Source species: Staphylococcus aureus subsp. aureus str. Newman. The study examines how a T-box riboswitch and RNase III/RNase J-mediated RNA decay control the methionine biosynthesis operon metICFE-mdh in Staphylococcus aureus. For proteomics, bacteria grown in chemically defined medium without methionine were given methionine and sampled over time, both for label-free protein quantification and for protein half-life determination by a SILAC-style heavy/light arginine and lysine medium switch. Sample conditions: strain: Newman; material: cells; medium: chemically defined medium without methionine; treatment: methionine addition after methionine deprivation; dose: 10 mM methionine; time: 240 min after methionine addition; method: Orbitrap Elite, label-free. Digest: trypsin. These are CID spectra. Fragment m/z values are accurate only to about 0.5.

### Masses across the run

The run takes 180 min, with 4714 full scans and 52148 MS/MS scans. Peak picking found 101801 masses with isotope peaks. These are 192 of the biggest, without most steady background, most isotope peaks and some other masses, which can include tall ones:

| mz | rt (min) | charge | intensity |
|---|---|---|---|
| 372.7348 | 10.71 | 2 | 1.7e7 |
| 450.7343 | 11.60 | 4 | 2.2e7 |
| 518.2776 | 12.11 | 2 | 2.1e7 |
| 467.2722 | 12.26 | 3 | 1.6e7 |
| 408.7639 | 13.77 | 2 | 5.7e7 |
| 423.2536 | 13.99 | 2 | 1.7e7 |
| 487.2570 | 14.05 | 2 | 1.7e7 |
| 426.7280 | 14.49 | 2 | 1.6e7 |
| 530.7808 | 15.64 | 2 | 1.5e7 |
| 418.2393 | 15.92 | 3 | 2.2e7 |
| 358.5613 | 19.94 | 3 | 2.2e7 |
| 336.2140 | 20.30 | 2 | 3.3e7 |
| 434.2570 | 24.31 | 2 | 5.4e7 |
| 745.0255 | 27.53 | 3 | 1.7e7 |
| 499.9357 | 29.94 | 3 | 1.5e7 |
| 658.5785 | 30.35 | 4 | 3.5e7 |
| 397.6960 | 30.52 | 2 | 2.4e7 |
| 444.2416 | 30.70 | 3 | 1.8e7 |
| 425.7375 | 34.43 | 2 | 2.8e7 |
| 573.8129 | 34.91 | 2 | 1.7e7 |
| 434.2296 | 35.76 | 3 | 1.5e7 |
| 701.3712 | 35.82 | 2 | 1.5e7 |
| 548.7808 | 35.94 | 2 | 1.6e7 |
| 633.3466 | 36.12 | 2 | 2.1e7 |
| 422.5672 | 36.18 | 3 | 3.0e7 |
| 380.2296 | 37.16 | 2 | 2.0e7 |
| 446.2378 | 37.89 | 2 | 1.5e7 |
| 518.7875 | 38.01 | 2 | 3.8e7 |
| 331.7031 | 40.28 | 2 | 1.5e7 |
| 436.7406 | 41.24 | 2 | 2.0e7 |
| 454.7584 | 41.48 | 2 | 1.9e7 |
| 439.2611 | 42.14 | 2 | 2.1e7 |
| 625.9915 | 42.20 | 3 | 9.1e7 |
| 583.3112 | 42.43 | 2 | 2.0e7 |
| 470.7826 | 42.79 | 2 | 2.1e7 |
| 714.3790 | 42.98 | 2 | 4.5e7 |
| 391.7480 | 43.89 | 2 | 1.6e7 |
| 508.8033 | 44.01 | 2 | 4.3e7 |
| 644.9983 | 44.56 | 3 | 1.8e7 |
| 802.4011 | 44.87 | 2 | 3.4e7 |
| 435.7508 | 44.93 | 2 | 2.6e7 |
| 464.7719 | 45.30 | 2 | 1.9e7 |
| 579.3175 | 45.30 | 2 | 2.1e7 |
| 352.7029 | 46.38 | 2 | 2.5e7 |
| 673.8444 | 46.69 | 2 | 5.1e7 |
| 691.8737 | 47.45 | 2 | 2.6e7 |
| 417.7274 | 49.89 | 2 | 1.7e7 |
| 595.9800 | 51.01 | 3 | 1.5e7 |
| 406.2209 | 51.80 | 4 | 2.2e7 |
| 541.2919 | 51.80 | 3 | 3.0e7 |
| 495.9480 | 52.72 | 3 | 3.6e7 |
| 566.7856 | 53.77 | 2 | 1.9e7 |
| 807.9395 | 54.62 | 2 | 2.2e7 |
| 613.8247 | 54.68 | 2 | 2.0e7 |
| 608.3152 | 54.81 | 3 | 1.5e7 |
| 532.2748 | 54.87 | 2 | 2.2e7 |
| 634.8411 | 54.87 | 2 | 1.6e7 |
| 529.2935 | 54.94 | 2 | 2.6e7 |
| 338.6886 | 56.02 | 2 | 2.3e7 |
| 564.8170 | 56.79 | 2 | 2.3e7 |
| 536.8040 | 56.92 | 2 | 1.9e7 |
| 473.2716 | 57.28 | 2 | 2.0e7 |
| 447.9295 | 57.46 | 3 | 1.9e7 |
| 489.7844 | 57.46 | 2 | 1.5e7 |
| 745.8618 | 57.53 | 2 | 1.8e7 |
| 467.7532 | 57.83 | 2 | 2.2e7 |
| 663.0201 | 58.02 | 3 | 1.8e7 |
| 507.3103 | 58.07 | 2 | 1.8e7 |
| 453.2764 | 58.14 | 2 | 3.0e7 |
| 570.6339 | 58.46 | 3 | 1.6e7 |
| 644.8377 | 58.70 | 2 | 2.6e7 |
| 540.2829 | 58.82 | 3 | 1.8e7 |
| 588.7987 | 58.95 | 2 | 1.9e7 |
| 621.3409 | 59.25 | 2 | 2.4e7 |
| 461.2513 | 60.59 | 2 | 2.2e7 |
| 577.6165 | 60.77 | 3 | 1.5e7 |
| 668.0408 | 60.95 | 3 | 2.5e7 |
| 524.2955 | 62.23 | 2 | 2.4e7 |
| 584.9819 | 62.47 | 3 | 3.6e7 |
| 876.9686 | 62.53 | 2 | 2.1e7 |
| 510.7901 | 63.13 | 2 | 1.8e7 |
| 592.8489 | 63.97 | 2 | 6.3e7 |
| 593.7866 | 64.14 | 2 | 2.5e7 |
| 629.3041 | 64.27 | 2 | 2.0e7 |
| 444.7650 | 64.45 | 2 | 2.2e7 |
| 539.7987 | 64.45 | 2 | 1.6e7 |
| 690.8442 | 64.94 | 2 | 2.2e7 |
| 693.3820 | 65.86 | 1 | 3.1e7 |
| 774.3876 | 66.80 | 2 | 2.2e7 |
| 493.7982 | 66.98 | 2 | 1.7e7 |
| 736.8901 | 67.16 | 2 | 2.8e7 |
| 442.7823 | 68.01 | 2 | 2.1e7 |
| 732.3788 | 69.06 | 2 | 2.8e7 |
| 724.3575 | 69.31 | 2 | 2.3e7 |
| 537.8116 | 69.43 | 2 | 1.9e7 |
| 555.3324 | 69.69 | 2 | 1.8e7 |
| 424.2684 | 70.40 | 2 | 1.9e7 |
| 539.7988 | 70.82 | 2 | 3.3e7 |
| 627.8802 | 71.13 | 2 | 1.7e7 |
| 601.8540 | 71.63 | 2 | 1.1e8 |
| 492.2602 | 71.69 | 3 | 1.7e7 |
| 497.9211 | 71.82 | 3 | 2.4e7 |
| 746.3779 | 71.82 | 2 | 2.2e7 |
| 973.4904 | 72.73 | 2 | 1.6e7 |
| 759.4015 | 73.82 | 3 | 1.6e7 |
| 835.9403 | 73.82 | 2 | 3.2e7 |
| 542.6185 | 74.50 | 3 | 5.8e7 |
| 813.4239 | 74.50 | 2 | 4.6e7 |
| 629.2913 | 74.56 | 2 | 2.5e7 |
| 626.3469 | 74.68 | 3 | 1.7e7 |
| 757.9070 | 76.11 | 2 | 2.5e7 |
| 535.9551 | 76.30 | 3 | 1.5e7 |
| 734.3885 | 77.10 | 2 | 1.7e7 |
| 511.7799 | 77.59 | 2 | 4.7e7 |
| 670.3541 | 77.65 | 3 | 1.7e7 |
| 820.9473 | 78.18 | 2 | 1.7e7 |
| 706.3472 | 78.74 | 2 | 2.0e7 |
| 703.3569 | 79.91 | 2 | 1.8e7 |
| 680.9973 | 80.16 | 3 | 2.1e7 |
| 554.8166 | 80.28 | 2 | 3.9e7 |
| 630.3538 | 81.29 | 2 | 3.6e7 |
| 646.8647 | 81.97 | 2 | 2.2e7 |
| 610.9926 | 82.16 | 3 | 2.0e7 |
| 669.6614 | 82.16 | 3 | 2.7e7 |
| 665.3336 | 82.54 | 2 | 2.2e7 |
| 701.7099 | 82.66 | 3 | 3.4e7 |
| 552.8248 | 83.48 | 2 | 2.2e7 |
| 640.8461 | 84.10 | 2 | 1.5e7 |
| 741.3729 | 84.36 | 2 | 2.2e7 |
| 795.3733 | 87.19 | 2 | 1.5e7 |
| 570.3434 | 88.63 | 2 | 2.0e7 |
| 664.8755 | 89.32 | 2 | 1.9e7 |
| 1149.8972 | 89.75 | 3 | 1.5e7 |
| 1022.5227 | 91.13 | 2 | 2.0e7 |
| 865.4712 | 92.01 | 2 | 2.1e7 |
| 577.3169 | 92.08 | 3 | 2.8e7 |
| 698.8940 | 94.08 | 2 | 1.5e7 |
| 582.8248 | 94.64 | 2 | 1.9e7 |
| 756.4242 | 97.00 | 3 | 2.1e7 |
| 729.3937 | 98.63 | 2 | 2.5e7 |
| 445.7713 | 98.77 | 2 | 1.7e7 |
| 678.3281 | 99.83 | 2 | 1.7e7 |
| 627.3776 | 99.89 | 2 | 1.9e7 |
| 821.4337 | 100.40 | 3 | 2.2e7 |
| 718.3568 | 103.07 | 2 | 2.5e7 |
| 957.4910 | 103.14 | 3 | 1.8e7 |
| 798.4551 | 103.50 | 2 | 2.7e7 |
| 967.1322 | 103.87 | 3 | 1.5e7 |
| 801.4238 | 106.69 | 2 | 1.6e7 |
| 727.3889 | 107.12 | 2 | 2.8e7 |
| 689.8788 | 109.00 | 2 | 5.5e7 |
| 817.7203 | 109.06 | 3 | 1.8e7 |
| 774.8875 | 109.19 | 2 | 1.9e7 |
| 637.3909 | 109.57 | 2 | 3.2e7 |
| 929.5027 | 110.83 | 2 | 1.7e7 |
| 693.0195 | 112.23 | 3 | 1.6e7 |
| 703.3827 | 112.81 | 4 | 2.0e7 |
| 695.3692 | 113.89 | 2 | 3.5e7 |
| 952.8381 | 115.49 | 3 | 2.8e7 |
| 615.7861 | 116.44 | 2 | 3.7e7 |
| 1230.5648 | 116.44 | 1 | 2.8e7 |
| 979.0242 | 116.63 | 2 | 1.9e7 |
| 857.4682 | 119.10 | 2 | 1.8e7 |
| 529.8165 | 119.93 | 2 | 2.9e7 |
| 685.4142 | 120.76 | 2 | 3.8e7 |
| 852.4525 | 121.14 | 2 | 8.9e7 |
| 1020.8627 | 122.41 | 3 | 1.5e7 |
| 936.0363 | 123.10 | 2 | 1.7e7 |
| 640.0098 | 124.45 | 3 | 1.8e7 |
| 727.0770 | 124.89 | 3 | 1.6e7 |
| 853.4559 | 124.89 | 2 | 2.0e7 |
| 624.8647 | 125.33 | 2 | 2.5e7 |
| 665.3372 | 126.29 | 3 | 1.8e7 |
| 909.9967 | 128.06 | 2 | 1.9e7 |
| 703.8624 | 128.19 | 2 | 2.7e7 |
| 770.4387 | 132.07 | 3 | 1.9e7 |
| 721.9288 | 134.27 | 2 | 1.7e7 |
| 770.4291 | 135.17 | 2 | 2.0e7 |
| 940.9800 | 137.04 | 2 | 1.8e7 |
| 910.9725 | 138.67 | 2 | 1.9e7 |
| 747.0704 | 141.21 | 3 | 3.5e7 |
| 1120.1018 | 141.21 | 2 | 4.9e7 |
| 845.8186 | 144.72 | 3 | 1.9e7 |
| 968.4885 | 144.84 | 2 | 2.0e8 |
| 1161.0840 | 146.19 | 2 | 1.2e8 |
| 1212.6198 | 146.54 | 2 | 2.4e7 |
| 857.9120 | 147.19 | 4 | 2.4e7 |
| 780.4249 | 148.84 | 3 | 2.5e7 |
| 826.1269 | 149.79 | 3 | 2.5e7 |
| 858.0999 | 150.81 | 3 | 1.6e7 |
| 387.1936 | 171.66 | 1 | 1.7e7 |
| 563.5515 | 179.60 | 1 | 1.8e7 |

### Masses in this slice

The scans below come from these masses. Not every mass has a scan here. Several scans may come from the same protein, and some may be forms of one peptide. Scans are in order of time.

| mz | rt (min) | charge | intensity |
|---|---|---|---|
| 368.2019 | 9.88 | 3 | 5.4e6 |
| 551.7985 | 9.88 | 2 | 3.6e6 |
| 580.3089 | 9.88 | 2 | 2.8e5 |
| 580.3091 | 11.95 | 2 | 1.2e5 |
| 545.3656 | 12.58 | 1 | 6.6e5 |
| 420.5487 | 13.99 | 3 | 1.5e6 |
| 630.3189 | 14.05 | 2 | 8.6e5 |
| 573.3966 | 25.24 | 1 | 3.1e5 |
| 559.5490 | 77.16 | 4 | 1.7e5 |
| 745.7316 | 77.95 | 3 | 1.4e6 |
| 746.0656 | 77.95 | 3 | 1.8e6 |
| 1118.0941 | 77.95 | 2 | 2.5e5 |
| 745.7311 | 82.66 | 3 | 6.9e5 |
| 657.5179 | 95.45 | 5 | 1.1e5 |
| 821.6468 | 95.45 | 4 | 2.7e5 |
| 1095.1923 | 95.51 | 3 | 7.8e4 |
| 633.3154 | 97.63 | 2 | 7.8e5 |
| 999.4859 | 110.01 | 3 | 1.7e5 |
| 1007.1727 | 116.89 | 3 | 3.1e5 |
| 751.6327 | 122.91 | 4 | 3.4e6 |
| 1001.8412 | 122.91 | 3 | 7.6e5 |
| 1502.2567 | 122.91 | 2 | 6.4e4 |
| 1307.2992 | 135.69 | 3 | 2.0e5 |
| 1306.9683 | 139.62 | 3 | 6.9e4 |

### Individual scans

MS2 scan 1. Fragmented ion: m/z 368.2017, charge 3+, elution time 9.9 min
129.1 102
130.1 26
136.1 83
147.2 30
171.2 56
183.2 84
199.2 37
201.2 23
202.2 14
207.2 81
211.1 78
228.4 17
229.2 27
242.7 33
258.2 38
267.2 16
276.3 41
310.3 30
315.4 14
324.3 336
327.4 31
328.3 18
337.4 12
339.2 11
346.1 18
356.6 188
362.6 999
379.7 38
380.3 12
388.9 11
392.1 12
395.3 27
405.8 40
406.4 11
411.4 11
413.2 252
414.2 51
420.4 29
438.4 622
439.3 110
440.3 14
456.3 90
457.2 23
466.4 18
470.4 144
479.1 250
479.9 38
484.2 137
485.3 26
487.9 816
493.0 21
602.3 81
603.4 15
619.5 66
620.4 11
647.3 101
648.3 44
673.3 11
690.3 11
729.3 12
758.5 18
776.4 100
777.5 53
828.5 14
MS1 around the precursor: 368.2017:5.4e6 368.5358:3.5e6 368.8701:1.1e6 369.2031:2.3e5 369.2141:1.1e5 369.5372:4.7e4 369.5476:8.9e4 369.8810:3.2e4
Matched peaks:
362.6	prec-H2O(3+)
487.9	y8(2+)
438.4	y7(2+)
324.3	y5(2+)
413.2	y3
479.1	b8(2+) or y8-H2O(2+)
484.2	y4
129.1	y1-H2O
647.3	y5
776.4	y6
456.3	b4
136.1	Imm-Y
207.2	y3(2+)
602.3	b5-NH3
211.1	b2-NH3
619.5	b5
777.5	y6 M+1
648.3	y5 M+1
276.3	y2
258.2	y2-H2O
379.7	y6-H2O(2+)
242.7	y4(2+)
327.4	b3
147.2	y1
395.3	y3-H2O
485.3	y4 M+1
457.2	b4 M+1
603.4	b5-NH3 M+1
620.4	b5 M+1
Interpretation: KVVEYAHEK, 99%
Protein: Fructose-bisphosphate aldolase (fba, P67477)

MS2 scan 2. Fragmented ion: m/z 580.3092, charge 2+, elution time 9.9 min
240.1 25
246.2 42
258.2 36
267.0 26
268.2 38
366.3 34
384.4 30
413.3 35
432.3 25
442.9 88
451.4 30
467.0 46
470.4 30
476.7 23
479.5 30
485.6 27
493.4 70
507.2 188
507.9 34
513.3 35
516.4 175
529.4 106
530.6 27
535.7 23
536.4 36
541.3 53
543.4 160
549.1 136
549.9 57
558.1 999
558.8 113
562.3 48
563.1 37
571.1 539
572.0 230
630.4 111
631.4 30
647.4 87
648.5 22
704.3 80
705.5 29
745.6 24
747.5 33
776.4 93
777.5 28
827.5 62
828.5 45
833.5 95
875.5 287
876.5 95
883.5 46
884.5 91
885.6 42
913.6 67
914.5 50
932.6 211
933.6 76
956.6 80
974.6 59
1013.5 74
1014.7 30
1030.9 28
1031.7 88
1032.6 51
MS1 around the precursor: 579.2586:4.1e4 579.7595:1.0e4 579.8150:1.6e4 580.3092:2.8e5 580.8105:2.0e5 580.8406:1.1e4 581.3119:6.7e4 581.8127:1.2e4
Matched peaks: nothing assigned
Interpretation: unidentified

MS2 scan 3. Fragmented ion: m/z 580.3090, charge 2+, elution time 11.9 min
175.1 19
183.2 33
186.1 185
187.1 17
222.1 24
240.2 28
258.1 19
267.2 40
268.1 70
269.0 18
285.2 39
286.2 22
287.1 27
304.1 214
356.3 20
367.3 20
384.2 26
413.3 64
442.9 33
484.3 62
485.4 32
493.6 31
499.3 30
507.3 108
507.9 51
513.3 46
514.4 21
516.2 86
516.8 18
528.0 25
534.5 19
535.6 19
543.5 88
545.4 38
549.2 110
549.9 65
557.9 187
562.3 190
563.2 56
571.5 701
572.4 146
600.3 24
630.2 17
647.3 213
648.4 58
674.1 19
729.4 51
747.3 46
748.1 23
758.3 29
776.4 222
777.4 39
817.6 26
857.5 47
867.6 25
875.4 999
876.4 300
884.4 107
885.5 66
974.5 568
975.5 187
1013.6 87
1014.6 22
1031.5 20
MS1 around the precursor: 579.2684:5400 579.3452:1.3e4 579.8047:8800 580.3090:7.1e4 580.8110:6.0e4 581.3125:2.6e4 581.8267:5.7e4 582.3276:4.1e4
Matched peaks:
875.4	y7
571.5	prec-H2O(2+)
974.5	y8
876.4	y7 M+1
776.4	y6
647.3	y5
975.5	y8 M+1
186.1	b1
507.3	b8(2+)
884.4	b7
1013.6	b8
268.1	b2-NH3
885.5	b7 M+1
413.3	y3
484.3	y4
729.4	b6-H2O
857.5	y7-H2O
513.3	b4
747.3	b6
267.2	b2-H2O
285.2	b2
777.4	y6 M+1
758.3	y6-H2O
384.2	b3
867.6	b7-NH3
748.1	b6 M+1
1014.6	b8 M+1
514.4	b4 M+1
367.3	b3-NH3
Interpretation: [Carbamidomethyl]-KVVEYAHEK, 40%; alternatively K[Carbamidomethyl]VVEYAHEK, 35%
Too few site-determining ions to place the modification firmly.
Protein: Fructose-bisphosphate aldolase (fba, P67477), if the peptide is right

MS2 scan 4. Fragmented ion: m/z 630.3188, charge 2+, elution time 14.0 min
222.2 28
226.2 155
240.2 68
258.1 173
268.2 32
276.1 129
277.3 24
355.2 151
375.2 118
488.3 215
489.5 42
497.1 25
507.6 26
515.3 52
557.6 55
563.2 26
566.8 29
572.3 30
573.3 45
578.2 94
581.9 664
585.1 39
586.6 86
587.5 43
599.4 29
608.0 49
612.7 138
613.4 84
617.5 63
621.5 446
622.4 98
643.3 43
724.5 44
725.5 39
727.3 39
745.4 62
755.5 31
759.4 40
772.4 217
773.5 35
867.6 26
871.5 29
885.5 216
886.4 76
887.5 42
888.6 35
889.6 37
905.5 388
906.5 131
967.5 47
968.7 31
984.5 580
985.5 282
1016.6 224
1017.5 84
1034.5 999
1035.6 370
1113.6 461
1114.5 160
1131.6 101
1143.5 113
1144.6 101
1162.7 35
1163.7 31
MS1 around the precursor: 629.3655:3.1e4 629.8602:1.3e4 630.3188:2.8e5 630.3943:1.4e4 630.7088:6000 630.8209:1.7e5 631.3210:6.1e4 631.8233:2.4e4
Matched peaks:
1034.5	y8
581.9	y9(2+)
984.5	b8
1113.6	b9
621.5	prec-H2O(2+)
905.5	y7
1035.6	y8 M+1
985.5	b8 M+1
772.4	b6
885.5	b7
488.3	y4
258.1	y2-H2O
1114.5	b9 M+1
226.2	b2
355.2	b3
906.5	y7 M+1
276.1	y2
375.2	y3
886.4	b7 M+1
617.5	y5
745.4	y6
515.3	b4
967.5	b8-NH3
643.3	b5
489.5	y4 M+1
727.3	y6-H2O
773.5	b6 M+1
1162.7	y9
968.7	b8-NH3 M+1
1163.7	y9 M+1
599.4	y5-H2O
Interpretation: PKEC[Carbamidomethyl]QELVEK, 99%
Protein: Fructose-bisphosphate aldolase (fba, P67477)

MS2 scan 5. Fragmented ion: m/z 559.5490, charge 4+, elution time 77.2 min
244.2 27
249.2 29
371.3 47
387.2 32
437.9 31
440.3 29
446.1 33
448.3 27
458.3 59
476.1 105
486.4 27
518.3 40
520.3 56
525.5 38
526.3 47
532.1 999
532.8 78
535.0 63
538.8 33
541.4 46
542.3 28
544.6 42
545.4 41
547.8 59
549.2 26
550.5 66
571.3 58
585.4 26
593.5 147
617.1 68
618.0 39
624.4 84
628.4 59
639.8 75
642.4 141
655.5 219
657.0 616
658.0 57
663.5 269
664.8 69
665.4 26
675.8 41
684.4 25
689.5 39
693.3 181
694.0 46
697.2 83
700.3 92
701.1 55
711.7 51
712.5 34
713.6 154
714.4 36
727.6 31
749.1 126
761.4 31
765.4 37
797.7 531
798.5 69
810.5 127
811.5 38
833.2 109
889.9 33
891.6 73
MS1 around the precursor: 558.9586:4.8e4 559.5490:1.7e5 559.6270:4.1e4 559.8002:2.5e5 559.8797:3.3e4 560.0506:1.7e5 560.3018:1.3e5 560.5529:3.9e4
Matched peaks:
532.1	y15(3+)
657.0	y12(2+)
797.7	y15(2+)
655.5	y19(3+)
693.3	y20(3+)
713.6	y13(2+)
593.5	y17(3+)
642.4	b7
810.5	b9
749.1	y14(2+) or b16-H2O(2+)
833.2	y16(2+)
476.1	y13(3+)
700.3	b15-H2O(2+)
624.4	b7-H2O
697.2	b21(3+)
458.3	b5
628.4	y11(2+)
571.3	b6
811.5	b9 M+1
387.2	b4
440.3	b5-H2O
Interpretation: TGIDALAPALGSVH[Carbamidomethyl]GPYKGEPK, 35%; alternatively TGIDALAPALGSVHGPYK[Carbamidomethyl]GEPK, 25%; alternatively TGIDALAPALGSVHGPYKGE[Carbamidomethyl]PK, 10%
Too few site-determining ions to place the modification firmly.
Protein: Fructose-bisphosphate aldolase (fba, P67477), if the peptide is right

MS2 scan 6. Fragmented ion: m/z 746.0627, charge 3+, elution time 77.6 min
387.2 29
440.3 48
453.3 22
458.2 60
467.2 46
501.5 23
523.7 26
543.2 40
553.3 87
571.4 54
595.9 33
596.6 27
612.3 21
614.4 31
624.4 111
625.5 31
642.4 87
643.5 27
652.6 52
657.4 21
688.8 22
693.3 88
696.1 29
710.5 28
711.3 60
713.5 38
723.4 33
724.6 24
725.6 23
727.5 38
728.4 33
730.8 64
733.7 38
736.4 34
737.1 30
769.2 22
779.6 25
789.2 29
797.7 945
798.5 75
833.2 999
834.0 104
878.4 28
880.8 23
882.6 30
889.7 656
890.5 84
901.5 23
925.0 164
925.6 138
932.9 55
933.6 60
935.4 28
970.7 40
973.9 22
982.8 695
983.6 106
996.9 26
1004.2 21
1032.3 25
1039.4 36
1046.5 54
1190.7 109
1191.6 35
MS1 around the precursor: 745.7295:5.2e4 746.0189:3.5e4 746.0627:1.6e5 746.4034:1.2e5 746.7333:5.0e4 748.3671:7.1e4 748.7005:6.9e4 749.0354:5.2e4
Matched peaks:
833.2	y16(2+)
797.7	y15(2+)
982.8	y19(2+)
889.7	y17(2+)
925.6	y18(2+)
624.4	b7-H2O
553.3	b6-H2O
642.4	b7
933.6	y8
458.2	b5
571.4	b6
440.3	b5-H2O
625.5	b7-H2O M+1
387.2	b4
643.5	b7 M+1
657.4	y12(2+)
Interpretation: TGIDALAPALGSVHGPYK[Carboxymethyl]GEPK, 65%
Protein: Fructose-bisphosphate aldolase (fba, P67477), if the peptide is right

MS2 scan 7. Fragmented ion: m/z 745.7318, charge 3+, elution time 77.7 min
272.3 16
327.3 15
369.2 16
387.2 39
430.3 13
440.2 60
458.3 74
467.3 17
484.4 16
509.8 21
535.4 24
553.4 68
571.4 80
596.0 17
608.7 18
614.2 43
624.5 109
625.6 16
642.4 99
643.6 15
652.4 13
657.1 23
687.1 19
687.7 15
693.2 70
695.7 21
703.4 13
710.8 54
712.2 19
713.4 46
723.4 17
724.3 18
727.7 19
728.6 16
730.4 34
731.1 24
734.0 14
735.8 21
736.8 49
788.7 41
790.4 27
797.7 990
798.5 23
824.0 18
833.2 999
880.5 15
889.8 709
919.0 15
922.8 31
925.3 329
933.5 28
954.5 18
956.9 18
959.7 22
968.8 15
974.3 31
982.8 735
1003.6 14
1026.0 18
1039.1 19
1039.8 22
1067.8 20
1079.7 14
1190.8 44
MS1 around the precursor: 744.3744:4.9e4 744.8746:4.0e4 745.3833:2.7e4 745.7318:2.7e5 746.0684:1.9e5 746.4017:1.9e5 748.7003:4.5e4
Matched peaks:
833.2	y16(2+)
797.7	y15(2+)
982.8	y19(2+)
889.8	y17(2+)
925.3	y18(2+)
624.5	b7-H2O
642.4	b7
571.4	b6
458.3	b5
693.2	y20(3+)
553.4	b6-H2O
440.2	b5-H2O
713.4	y13(2+)
387.2	b4
535.4	y9(2+)
657.1	y12(2+)
625.6	b7-H2O M+1
643.6	b7 M+1
Interpretation: TGIDALAPALGSVHGPYK[Carbamidomethyl]GEPK, 35%; alternatively TGIDALAPALGSVH[Carbamidomethyl]GPYKGEPK, 25%; alternatively TGIDALAPALGSVHGPYKGE[Carbamidomethyl]PK, 10%
Too few site-determining ions to place the modification firmly.
Protein: Fructose-bisphosphate aldolase (fba, P67477), if the peptide is right

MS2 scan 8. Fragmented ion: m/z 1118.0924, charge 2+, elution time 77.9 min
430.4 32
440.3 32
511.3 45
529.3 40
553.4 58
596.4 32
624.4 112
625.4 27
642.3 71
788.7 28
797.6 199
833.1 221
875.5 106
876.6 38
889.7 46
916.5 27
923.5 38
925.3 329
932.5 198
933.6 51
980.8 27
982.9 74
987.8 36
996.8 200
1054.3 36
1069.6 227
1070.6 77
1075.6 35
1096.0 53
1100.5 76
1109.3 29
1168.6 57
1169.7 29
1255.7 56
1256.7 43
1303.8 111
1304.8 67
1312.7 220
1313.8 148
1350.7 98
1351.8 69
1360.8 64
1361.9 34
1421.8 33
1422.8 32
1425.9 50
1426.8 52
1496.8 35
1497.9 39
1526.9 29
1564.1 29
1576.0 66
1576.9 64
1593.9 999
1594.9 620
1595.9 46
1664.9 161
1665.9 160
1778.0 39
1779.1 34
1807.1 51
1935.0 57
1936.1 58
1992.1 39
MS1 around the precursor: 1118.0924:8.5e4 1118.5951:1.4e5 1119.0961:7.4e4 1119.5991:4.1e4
Matched peaks:
1593.9	y15
1594.9	y15 M+1
925.3	y18(2+)
1069.6	y9
833.1	y16(2+)
1312.7	y12
996.8	b20(2+)
797.6	y15(2+)
932.5	y8
1664.9	y16
1665.9	y16 M+1
1313.8	y12 M+1
624.4	b7-H2O
1303.8	b14
875.5	y7
1070.6	y9 M+1
642.3	b7
1304.8	b14 M+1
1576.0	y15-H2O
1360.8	b15
553.4	b6-H2O
1168.6	y10
1255.7	y11
1426.8	y13 M+1
933.6	y8 M+1
1425.9	y13
889.7	y17(2+)
1256.7	y11 M+1
1992.1	b20
1497.9	y14 M+1
876.6	y7 M+1
923.5	b10
1496.8	y14
1361.9	b15 M+1
440.3	b5-H2O
1109.3	prec-H2O(2+)
1169.7	y10 M+1
Interpretation: TGIDALAPALGSVHGPYK[Carbamidomethyl]GEPK, 50%; alternatively TGIDALAPALGSVHGPYKGE[Carbamidomethyl]PK, 15%
Too few site-determining ions to place the modification firmly.
Protein: Fructose-bisphosphate aldolase (fba, P67477), if the peptide is right

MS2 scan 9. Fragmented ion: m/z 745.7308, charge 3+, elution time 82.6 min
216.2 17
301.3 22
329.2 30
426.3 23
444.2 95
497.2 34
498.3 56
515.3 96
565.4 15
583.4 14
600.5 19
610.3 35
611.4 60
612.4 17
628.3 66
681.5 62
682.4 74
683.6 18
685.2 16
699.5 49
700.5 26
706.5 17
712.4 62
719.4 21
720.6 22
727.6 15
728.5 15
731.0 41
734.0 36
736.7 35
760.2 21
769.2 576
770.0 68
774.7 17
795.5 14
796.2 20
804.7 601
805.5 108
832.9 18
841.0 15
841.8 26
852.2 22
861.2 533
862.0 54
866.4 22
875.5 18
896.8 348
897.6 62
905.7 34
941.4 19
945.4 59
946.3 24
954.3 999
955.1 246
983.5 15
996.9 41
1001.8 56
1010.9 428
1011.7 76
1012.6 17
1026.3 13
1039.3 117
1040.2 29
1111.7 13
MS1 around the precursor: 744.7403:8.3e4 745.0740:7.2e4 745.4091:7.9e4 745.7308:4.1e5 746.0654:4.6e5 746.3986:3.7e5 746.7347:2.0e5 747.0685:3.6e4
Matched peaks:
954.3	y19(2+)
804.7	y16(2+)
769.2	y15(2+)
861.2	y17(2+)
1010.9	y20(2+)
896.8	y18(2+)
1039.3	y21(2+)
515.3	b5
444.2	b4
699.5	b7
610.3	b6-H2O
497.2	b5-H2O
329.2	b3
700.5	b7 M+1
426.3	b4-H2O
301.3	a3
720.6	y14(2+)
Interpretation: [Carbamidomethyl]-TGIDALAPALGSVHGPYKGEPK, 45%
Protein: Fructose-bisphosphate aldolase (fba, P67477), if the peptide is right

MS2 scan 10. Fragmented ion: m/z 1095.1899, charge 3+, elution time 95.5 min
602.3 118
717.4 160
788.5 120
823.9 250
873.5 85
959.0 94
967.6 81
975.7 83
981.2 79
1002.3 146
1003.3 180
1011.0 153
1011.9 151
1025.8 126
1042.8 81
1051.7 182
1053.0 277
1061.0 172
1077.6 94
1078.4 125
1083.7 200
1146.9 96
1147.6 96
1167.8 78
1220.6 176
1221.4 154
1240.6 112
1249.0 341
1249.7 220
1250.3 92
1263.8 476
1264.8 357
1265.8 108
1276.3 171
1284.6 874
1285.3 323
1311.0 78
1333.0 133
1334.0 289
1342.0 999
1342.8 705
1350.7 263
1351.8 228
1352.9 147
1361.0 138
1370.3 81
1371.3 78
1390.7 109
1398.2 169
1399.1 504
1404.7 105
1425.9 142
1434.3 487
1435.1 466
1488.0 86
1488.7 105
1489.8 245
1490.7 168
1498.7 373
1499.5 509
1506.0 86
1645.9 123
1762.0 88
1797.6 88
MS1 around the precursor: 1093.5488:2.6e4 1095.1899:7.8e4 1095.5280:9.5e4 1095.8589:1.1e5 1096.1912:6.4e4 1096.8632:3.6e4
Matched peaks:
1342.0	y25(2+)
1284.6	y24(2+)
1263.8	y11
1498.7	y28(2+)
1264.8	y11 M+1
1249.0	y23(2+)
1350.7	y12
823.9	y15(2+)
1351.8	y12 M+1
1003.3	y18(2+)
1398.2	y26(2+)
717.4	b6
1011.0	b19(2+)
1645.9	y15
788.5	b7
602.3	b5
1146.9	y21(2+)
1488.0	y13
873.5	y8-NH3
967.6	b18(2+)
1311.0	b24-NH3(2+)
Interpretation: C[Carbamidomethyl]KEAIDAGFTSVMIDASHSPFEENVATTKK, 90%
Protein: Fructose-bisphosphate aldolase (fba, P67477)

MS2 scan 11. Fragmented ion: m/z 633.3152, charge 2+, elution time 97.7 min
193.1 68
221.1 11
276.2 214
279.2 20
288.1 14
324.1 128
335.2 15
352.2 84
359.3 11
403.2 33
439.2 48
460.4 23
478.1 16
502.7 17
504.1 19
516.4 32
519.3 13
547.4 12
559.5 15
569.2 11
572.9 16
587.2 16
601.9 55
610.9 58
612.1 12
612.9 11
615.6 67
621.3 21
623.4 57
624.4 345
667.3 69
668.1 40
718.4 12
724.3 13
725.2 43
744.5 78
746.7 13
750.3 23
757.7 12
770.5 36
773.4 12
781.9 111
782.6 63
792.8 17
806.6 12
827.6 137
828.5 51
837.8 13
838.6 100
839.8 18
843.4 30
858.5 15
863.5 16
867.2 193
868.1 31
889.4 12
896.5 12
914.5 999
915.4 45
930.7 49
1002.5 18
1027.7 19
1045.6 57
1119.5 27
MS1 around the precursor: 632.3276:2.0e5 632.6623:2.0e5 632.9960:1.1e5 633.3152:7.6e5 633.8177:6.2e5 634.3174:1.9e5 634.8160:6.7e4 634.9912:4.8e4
Matched peaks:
914.5	y8
624.4	prec-H2O(2+)
827.6	y7
324.1	a2
352.2	b2
193.1	a1
623.4	y5
1045.6	y9
828.5	y7 M+1
439.2	b3
915.4	y8 M+1
770.5	y6
1119.5	b9
460.4	y4
359.3	y3
Interpretation: [Carbamidomethyl]-YMSGFYTIVK, 80%
Protein: Fructose-bisphosphate aldolase (fba, P67477), if the peptide is right

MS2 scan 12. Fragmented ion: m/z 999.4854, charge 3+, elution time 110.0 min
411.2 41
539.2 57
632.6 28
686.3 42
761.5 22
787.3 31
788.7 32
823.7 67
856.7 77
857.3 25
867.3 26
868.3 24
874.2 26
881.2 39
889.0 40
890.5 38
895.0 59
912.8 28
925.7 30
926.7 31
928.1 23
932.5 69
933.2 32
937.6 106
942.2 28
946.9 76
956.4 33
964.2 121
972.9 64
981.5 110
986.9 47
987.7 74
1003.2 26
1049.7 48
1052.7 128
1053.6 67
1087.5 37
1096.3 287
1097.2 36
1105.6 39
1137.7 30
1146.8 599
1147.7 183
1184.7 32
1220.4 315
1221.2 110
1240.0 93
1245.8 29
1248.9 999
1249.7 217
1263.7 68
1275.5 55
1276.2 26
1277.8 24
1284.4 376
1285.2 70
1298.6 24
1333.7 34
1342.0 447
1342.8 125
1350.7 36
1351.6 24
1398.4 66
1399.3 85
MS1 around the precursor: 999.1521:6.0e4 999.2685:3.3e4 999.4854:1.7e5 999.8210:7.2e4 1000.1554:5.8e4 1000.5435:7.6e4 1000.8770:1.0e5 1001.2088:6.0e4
Matched peaks:
1248.9	y23(2+)
1146.8	y21(2+)
1342.0	y25(2+)
1284.4	y24(2+)
1220.4	y22(2+)
1096.3	y20(2+)
1052.7	y19(2+)
937.6	y17(2+)
1240.0	y23-H2O(2+) or y23-NH3(2+)
1263.7	y11
1398.4	y26(2+)
539.2	b6-H2O
686.3	b7-H2O
411.2	b4-H2O
890.5	y8
1003.2	y18(2+)
761.5	y7
Interpretation: EAIDAGFTSVMIDASHSPFEENVATTKK via the M+1 peak, 99%
Protein: Fructose-bisphosphate aldolase (fba, P67477)

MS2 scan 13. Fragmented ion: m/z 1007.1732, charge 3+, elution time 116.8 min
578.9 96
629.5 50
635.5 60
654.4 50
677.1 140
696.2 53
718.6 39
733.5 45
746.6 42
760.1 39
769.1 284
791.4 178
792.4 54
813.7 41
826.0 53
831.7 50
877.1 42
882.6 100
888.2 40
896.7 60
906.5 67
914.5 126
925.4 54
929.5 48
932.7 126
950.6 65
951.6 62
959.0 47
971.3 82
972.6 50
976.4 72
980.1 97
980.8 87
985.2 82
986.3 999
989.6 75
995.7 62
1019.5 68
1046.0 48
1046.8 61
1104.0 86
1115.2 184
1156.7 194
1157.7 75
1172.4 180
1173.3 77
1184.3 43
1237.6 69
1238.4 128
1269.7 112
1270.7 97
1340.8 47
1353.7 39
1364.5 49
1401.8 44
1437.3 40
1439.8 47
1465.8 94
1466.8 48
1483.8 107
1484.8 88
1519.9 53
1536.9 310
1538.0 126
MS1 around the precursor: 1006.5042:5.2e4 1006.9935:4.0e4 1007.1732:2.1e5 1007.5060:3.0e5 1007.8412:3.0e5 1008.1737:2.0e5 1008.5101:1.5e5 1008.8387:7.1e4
Matched peaks:
1536.9	y14
769.1	y14(2+)
1156.7	y10
1115.2	b20(2+)
1172.4	y21(2+)
791.4	y7
677.1	b12-H2O(2+)
932.7	y17(2+) or b17(2+)
1538.0	y14 M+1
1269.7	y11 or b11
1483.8	b13
882.6	y24(3+)
578.9	b10(2+) or y10(2+)
1465.8	b13-H2O
1484.8	b13 M+1
980.8	y18-H2O(2+)
1104.0	y20(2+)
989.6	y18(2+)
1157.7	y10 M+1
1237.6	y22(2+)
906.5	y8
792.4	y7 M+1
1519.9	y14-NH3
654.4	y6
929.5	b8
1439.8	y13
1340.8	y12
1353.7	b12-NH3
Interpretation: M[Oxidation]VEGLMHDLNITIPVAIHLDHGSSFEK, 75%; alternatively MVEGLM[Oxidation]HDLNITIPVAIHLDHGSSFEK, 25%
Too few site-determining ions to place the modification firmly.
Protein: Fructose-bisphosphate aldolase (fba, P67477)

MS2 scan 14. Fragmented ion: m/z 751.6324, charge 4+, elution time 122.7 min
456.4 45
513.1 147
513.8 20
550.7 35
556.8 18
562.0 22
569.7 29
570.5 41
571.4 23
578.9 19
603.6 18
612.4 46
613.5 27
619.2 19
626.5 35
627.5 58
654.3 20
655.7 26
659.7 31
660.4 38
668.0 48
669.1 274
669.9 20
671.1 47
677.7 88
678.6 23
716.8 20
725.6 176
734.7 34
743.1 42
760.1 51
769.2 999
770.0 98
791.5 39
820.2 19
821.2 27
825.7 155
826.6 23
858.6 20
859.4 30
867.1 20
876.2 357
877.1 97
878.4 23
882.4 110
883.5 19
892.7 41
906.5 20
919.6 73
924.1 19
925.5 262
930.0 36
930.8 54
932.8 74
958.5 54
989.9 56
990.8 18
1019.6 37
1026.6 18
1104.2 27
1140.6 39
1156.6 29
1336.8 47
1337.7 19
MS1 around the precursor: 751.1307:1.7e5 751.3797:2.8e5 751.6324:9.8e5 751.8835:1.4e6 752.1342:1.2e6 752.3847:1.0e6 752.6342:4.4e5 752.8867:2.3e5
Matched peaks:
769.2	y14(2+)
876.2	y16(2+)
669.1	b12-H2O(2+)
925.5	y25(3+)
725.6	b13-H2O(2+)
825.7	y15(2+) or y22(3+)
513.1	y14(3+)
882.4	y24(3+)
677.7	b12(2+)
932.8	y17(2+)
1140.6	b10
791.5	y7
1019.6	y9
1156.6	y10
654.3	y6
906.5	y8
1026.6	b9
Interpretation: MVEGLMHDLNITIPVAIHLDHGSSFEK, 99%
Protein: Fructose-bisphosphate aldolase (fba, P67477)

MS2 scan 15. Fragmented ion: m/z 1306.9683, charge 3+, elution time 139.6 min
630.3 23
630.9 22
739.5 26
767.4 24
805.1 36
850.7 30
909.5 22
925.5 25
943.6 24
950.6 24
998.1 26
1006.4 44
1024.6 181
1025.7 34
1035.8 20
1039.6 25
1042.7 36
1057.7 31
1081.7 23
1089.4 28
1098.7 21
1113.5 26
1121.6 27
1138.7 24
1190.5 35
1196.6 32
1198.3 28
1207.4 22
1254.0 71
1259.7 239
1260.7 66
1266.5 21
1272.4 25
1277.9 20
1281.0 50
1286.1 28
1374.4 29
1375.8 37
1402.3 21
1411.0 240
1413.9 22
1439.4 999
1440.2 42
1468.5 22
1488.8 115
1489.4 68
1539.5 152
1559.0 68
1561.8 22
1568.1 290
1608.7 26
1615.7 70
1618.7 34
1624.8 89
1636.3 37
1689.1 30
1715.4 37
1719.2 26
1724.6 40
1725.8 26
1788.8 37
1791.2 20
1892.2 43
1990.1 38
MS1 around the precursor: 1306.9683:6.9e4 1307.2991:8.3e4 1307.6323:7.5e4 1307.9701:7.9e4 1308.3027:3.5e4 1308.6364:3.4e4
Matched peaks:
1439.4	y26(2+)
1568.1	y29(2+)
1411.0	y25(2+)
1259.7	y10
1024.6	b11-H2O
1539.5	y28(2+)
1488.8	y27(2+)
1624.8	y30(2+)
1254.0	y22(2+)
1260.7	y10 M+1
1892.2	y16
1724.6	y32(2+)
1990.1	y17-NH3
1042.7	b11
805.1	y13(2+)
1025.7	b11-H2O M+1
1689.1	y31(2+)
1089.4	y19(2+)
925.5	b10-H2O
943.6	b10
1081.7	b12-H2O
1413.9	b15
Interpretation: GVSVEAELGTVGGQEDDVVADGIIYADPKEC[Carbamidomethyl]QELVEK, 99%
Protein: Fructose-bisphosphate aldolase (fba, P67477)

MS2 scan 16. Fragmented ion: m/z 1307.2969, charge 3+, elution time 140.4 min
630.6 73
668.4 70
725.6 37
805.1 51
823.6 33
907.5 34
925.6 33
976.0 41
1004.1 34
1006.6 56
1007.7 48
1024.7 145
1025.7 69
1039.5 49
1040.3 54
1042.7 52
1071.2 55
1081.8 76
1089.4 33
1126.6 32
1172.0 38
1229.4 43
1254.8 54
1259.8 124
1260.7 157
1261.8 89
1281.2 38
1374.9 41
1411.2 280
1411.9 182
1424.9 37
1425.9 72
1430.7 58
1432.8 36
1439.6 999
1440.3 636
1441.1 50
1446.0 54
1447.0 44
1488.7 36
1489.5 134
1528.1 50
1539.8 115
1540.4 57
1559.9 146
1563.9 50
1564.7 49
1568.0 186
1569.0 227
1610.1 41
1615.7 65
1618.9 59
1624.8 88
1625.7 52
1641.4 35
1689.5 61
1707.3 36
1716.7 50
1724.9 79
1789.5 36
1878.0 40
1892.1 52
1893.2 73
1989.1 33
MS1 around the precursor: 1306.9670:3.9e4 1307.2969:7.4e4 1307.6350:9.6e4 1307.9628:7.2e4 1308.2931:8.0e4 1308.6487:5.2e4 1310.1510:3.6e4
Relative to scan 15, this peptide measures about 0.99 Da heavier. The peaks in common include scan 15's y16, y25(2+), y26(2+), y28(2+), y29(2+), y30(2+), y31(2+) and y32(2+).
Matched peaks:
1439.6	y26(2+)
1411.2	y25(2+)
1568.0	y29(2+)
1024.7	b11-H2O
1489.5	y27(2+)
1259.8	y10
1539.8	y28(2+)
1624.8	y30(2+)
1724.9	y32(2+)
1893.2	y16 M+1
1025.7	b11-H2O M+1
1689.5	y31(2+)
1042.7	b11
1892.1	y16
805.1	y13(2+)
1716.7	b33(2+)
1039.5	y18(2+)
1374.9	y11
1789.5	y33(2+)
1004.1	y17(2+)
Interpretation: GVSVEAELGTVGGQ[Deamidated]EDDVVADGIIYADPKEC[Carbamidomethyl]QELVEK, 60%; alternatively GVSVEAELGTVGGQEDDVVADGIIYADPKEC[Carbamidomethyl]Q[Deamidated]ELVEK, 20%
Too few site-determining ions to place the modification firmly.
Protein: Fructose-bisphosphate aldolase (fba, P67477), if the peptide is right

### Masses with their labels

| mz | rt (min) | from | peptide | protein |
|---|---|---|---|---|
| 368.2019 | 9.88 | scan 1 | KVVEYAHEK | fba |
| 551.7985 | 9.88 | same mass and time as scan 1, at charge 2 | KVVEYAHEK | fba |
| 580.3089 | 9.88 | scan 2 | not assigned | - |
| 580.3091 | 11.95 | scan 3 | [Carbamidomethyl]-KVVEYAHEK (only a guess) | fba, if the peptide is right |
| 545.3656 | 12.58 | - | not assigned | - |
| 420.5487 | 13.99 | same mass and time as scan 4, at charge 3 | PKEC[Carbamidomethyl]QELVEK | fba |
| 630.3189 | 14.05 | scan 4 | PKEC[Carbamidomethyl]QELVEK | fba |
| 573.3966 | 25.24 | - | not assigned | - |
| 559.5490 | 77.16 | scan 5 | TGIDALAPALGSVH[Carbamidomethyl]GPYKGEPK (only a guess) | fba, if the peptide is right |
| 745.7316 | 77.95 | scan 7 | TGIDALAPALGSVHGPYK[Carbamidomethyl]GEPK (only a guess) | fba, if the peptide is right |
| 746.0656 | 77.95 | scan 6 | TGIDALAPALGSVHGPYK[Carboxymethyl]GEPK (uncertain) | fba, if the peptide is right |
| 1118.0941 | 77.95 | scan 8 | TGIDALAPALGSVHGPYK[Carbamidomethyl]GEPK (uncertain) | fba, if the peptide is right |
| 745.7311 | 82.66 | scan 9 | [Carbamidomethyl]-TGIDALAPALGSVHGPYKGEPK (only a guess) | fba, if the peptide is right |
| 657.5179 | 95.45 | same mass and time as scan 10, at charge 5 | C[Carbamidomethyl]KEAIDAGFTSVMIDASHSPFEENVATTKK | fba |
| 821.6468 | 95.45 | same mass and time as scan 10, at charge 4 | C[Carbamidomethyl]KEAIDAGFTSVMIDASHSPFEENVATTKK | fba |
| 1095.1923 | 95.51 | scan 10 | C[Carbamidomethyl]KEAIDAGFTSVMIDASHSPFEENVATTKK | fba |
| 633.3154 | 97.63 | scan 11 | [Carbamidomethyl]-YMSGFYTIVK (uncertain) | fba, if the peptide is right |
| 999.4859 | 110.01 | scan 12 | EAIDAGFTSVMIDASHSPFEENVATTKK via the M+1 peak | fba |
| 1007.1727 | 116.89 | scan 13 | M[Oxidation]VEGLMHDLNITIPVAIHLDHGSSFEK (site uncertain) | fba |
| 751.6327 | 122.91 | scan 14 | MVEGLMHDLNITIPVAIHLDHGSSFEK | fba |
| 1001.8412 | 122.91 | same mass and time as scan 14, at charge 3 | MVEGLMHDLNITIPVAIHLDHGSSFEK | fba |
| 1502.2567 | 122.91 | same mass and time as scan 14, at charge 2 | MVEGLMHDLNITIPVAIHLDHGSSFEK | fba |
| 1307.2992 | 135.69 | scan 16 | GVSVEAELGTVGGQ[Deamidated]EDDVVADGIIYADPKEC[Carbamidomethyl]QELVEK (uncertain) | fba, if the peptide is right |
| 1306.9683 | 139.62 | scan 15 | GVSVEAELGTVGGQEDDVVADGIIYADPKEC[Carbamidomethyl]QELVEK | fba |

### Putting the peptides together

- Scans 1, 4, 10, 12, 13, 14 and 15: 6 peptides of Fructose-bisphosphate aldolase (fba, P67477). These scans cover residues 66-167 of its 286 residues. Scans 3, 5, 6, 7, 8, 9, 11 and 16 may belong here too.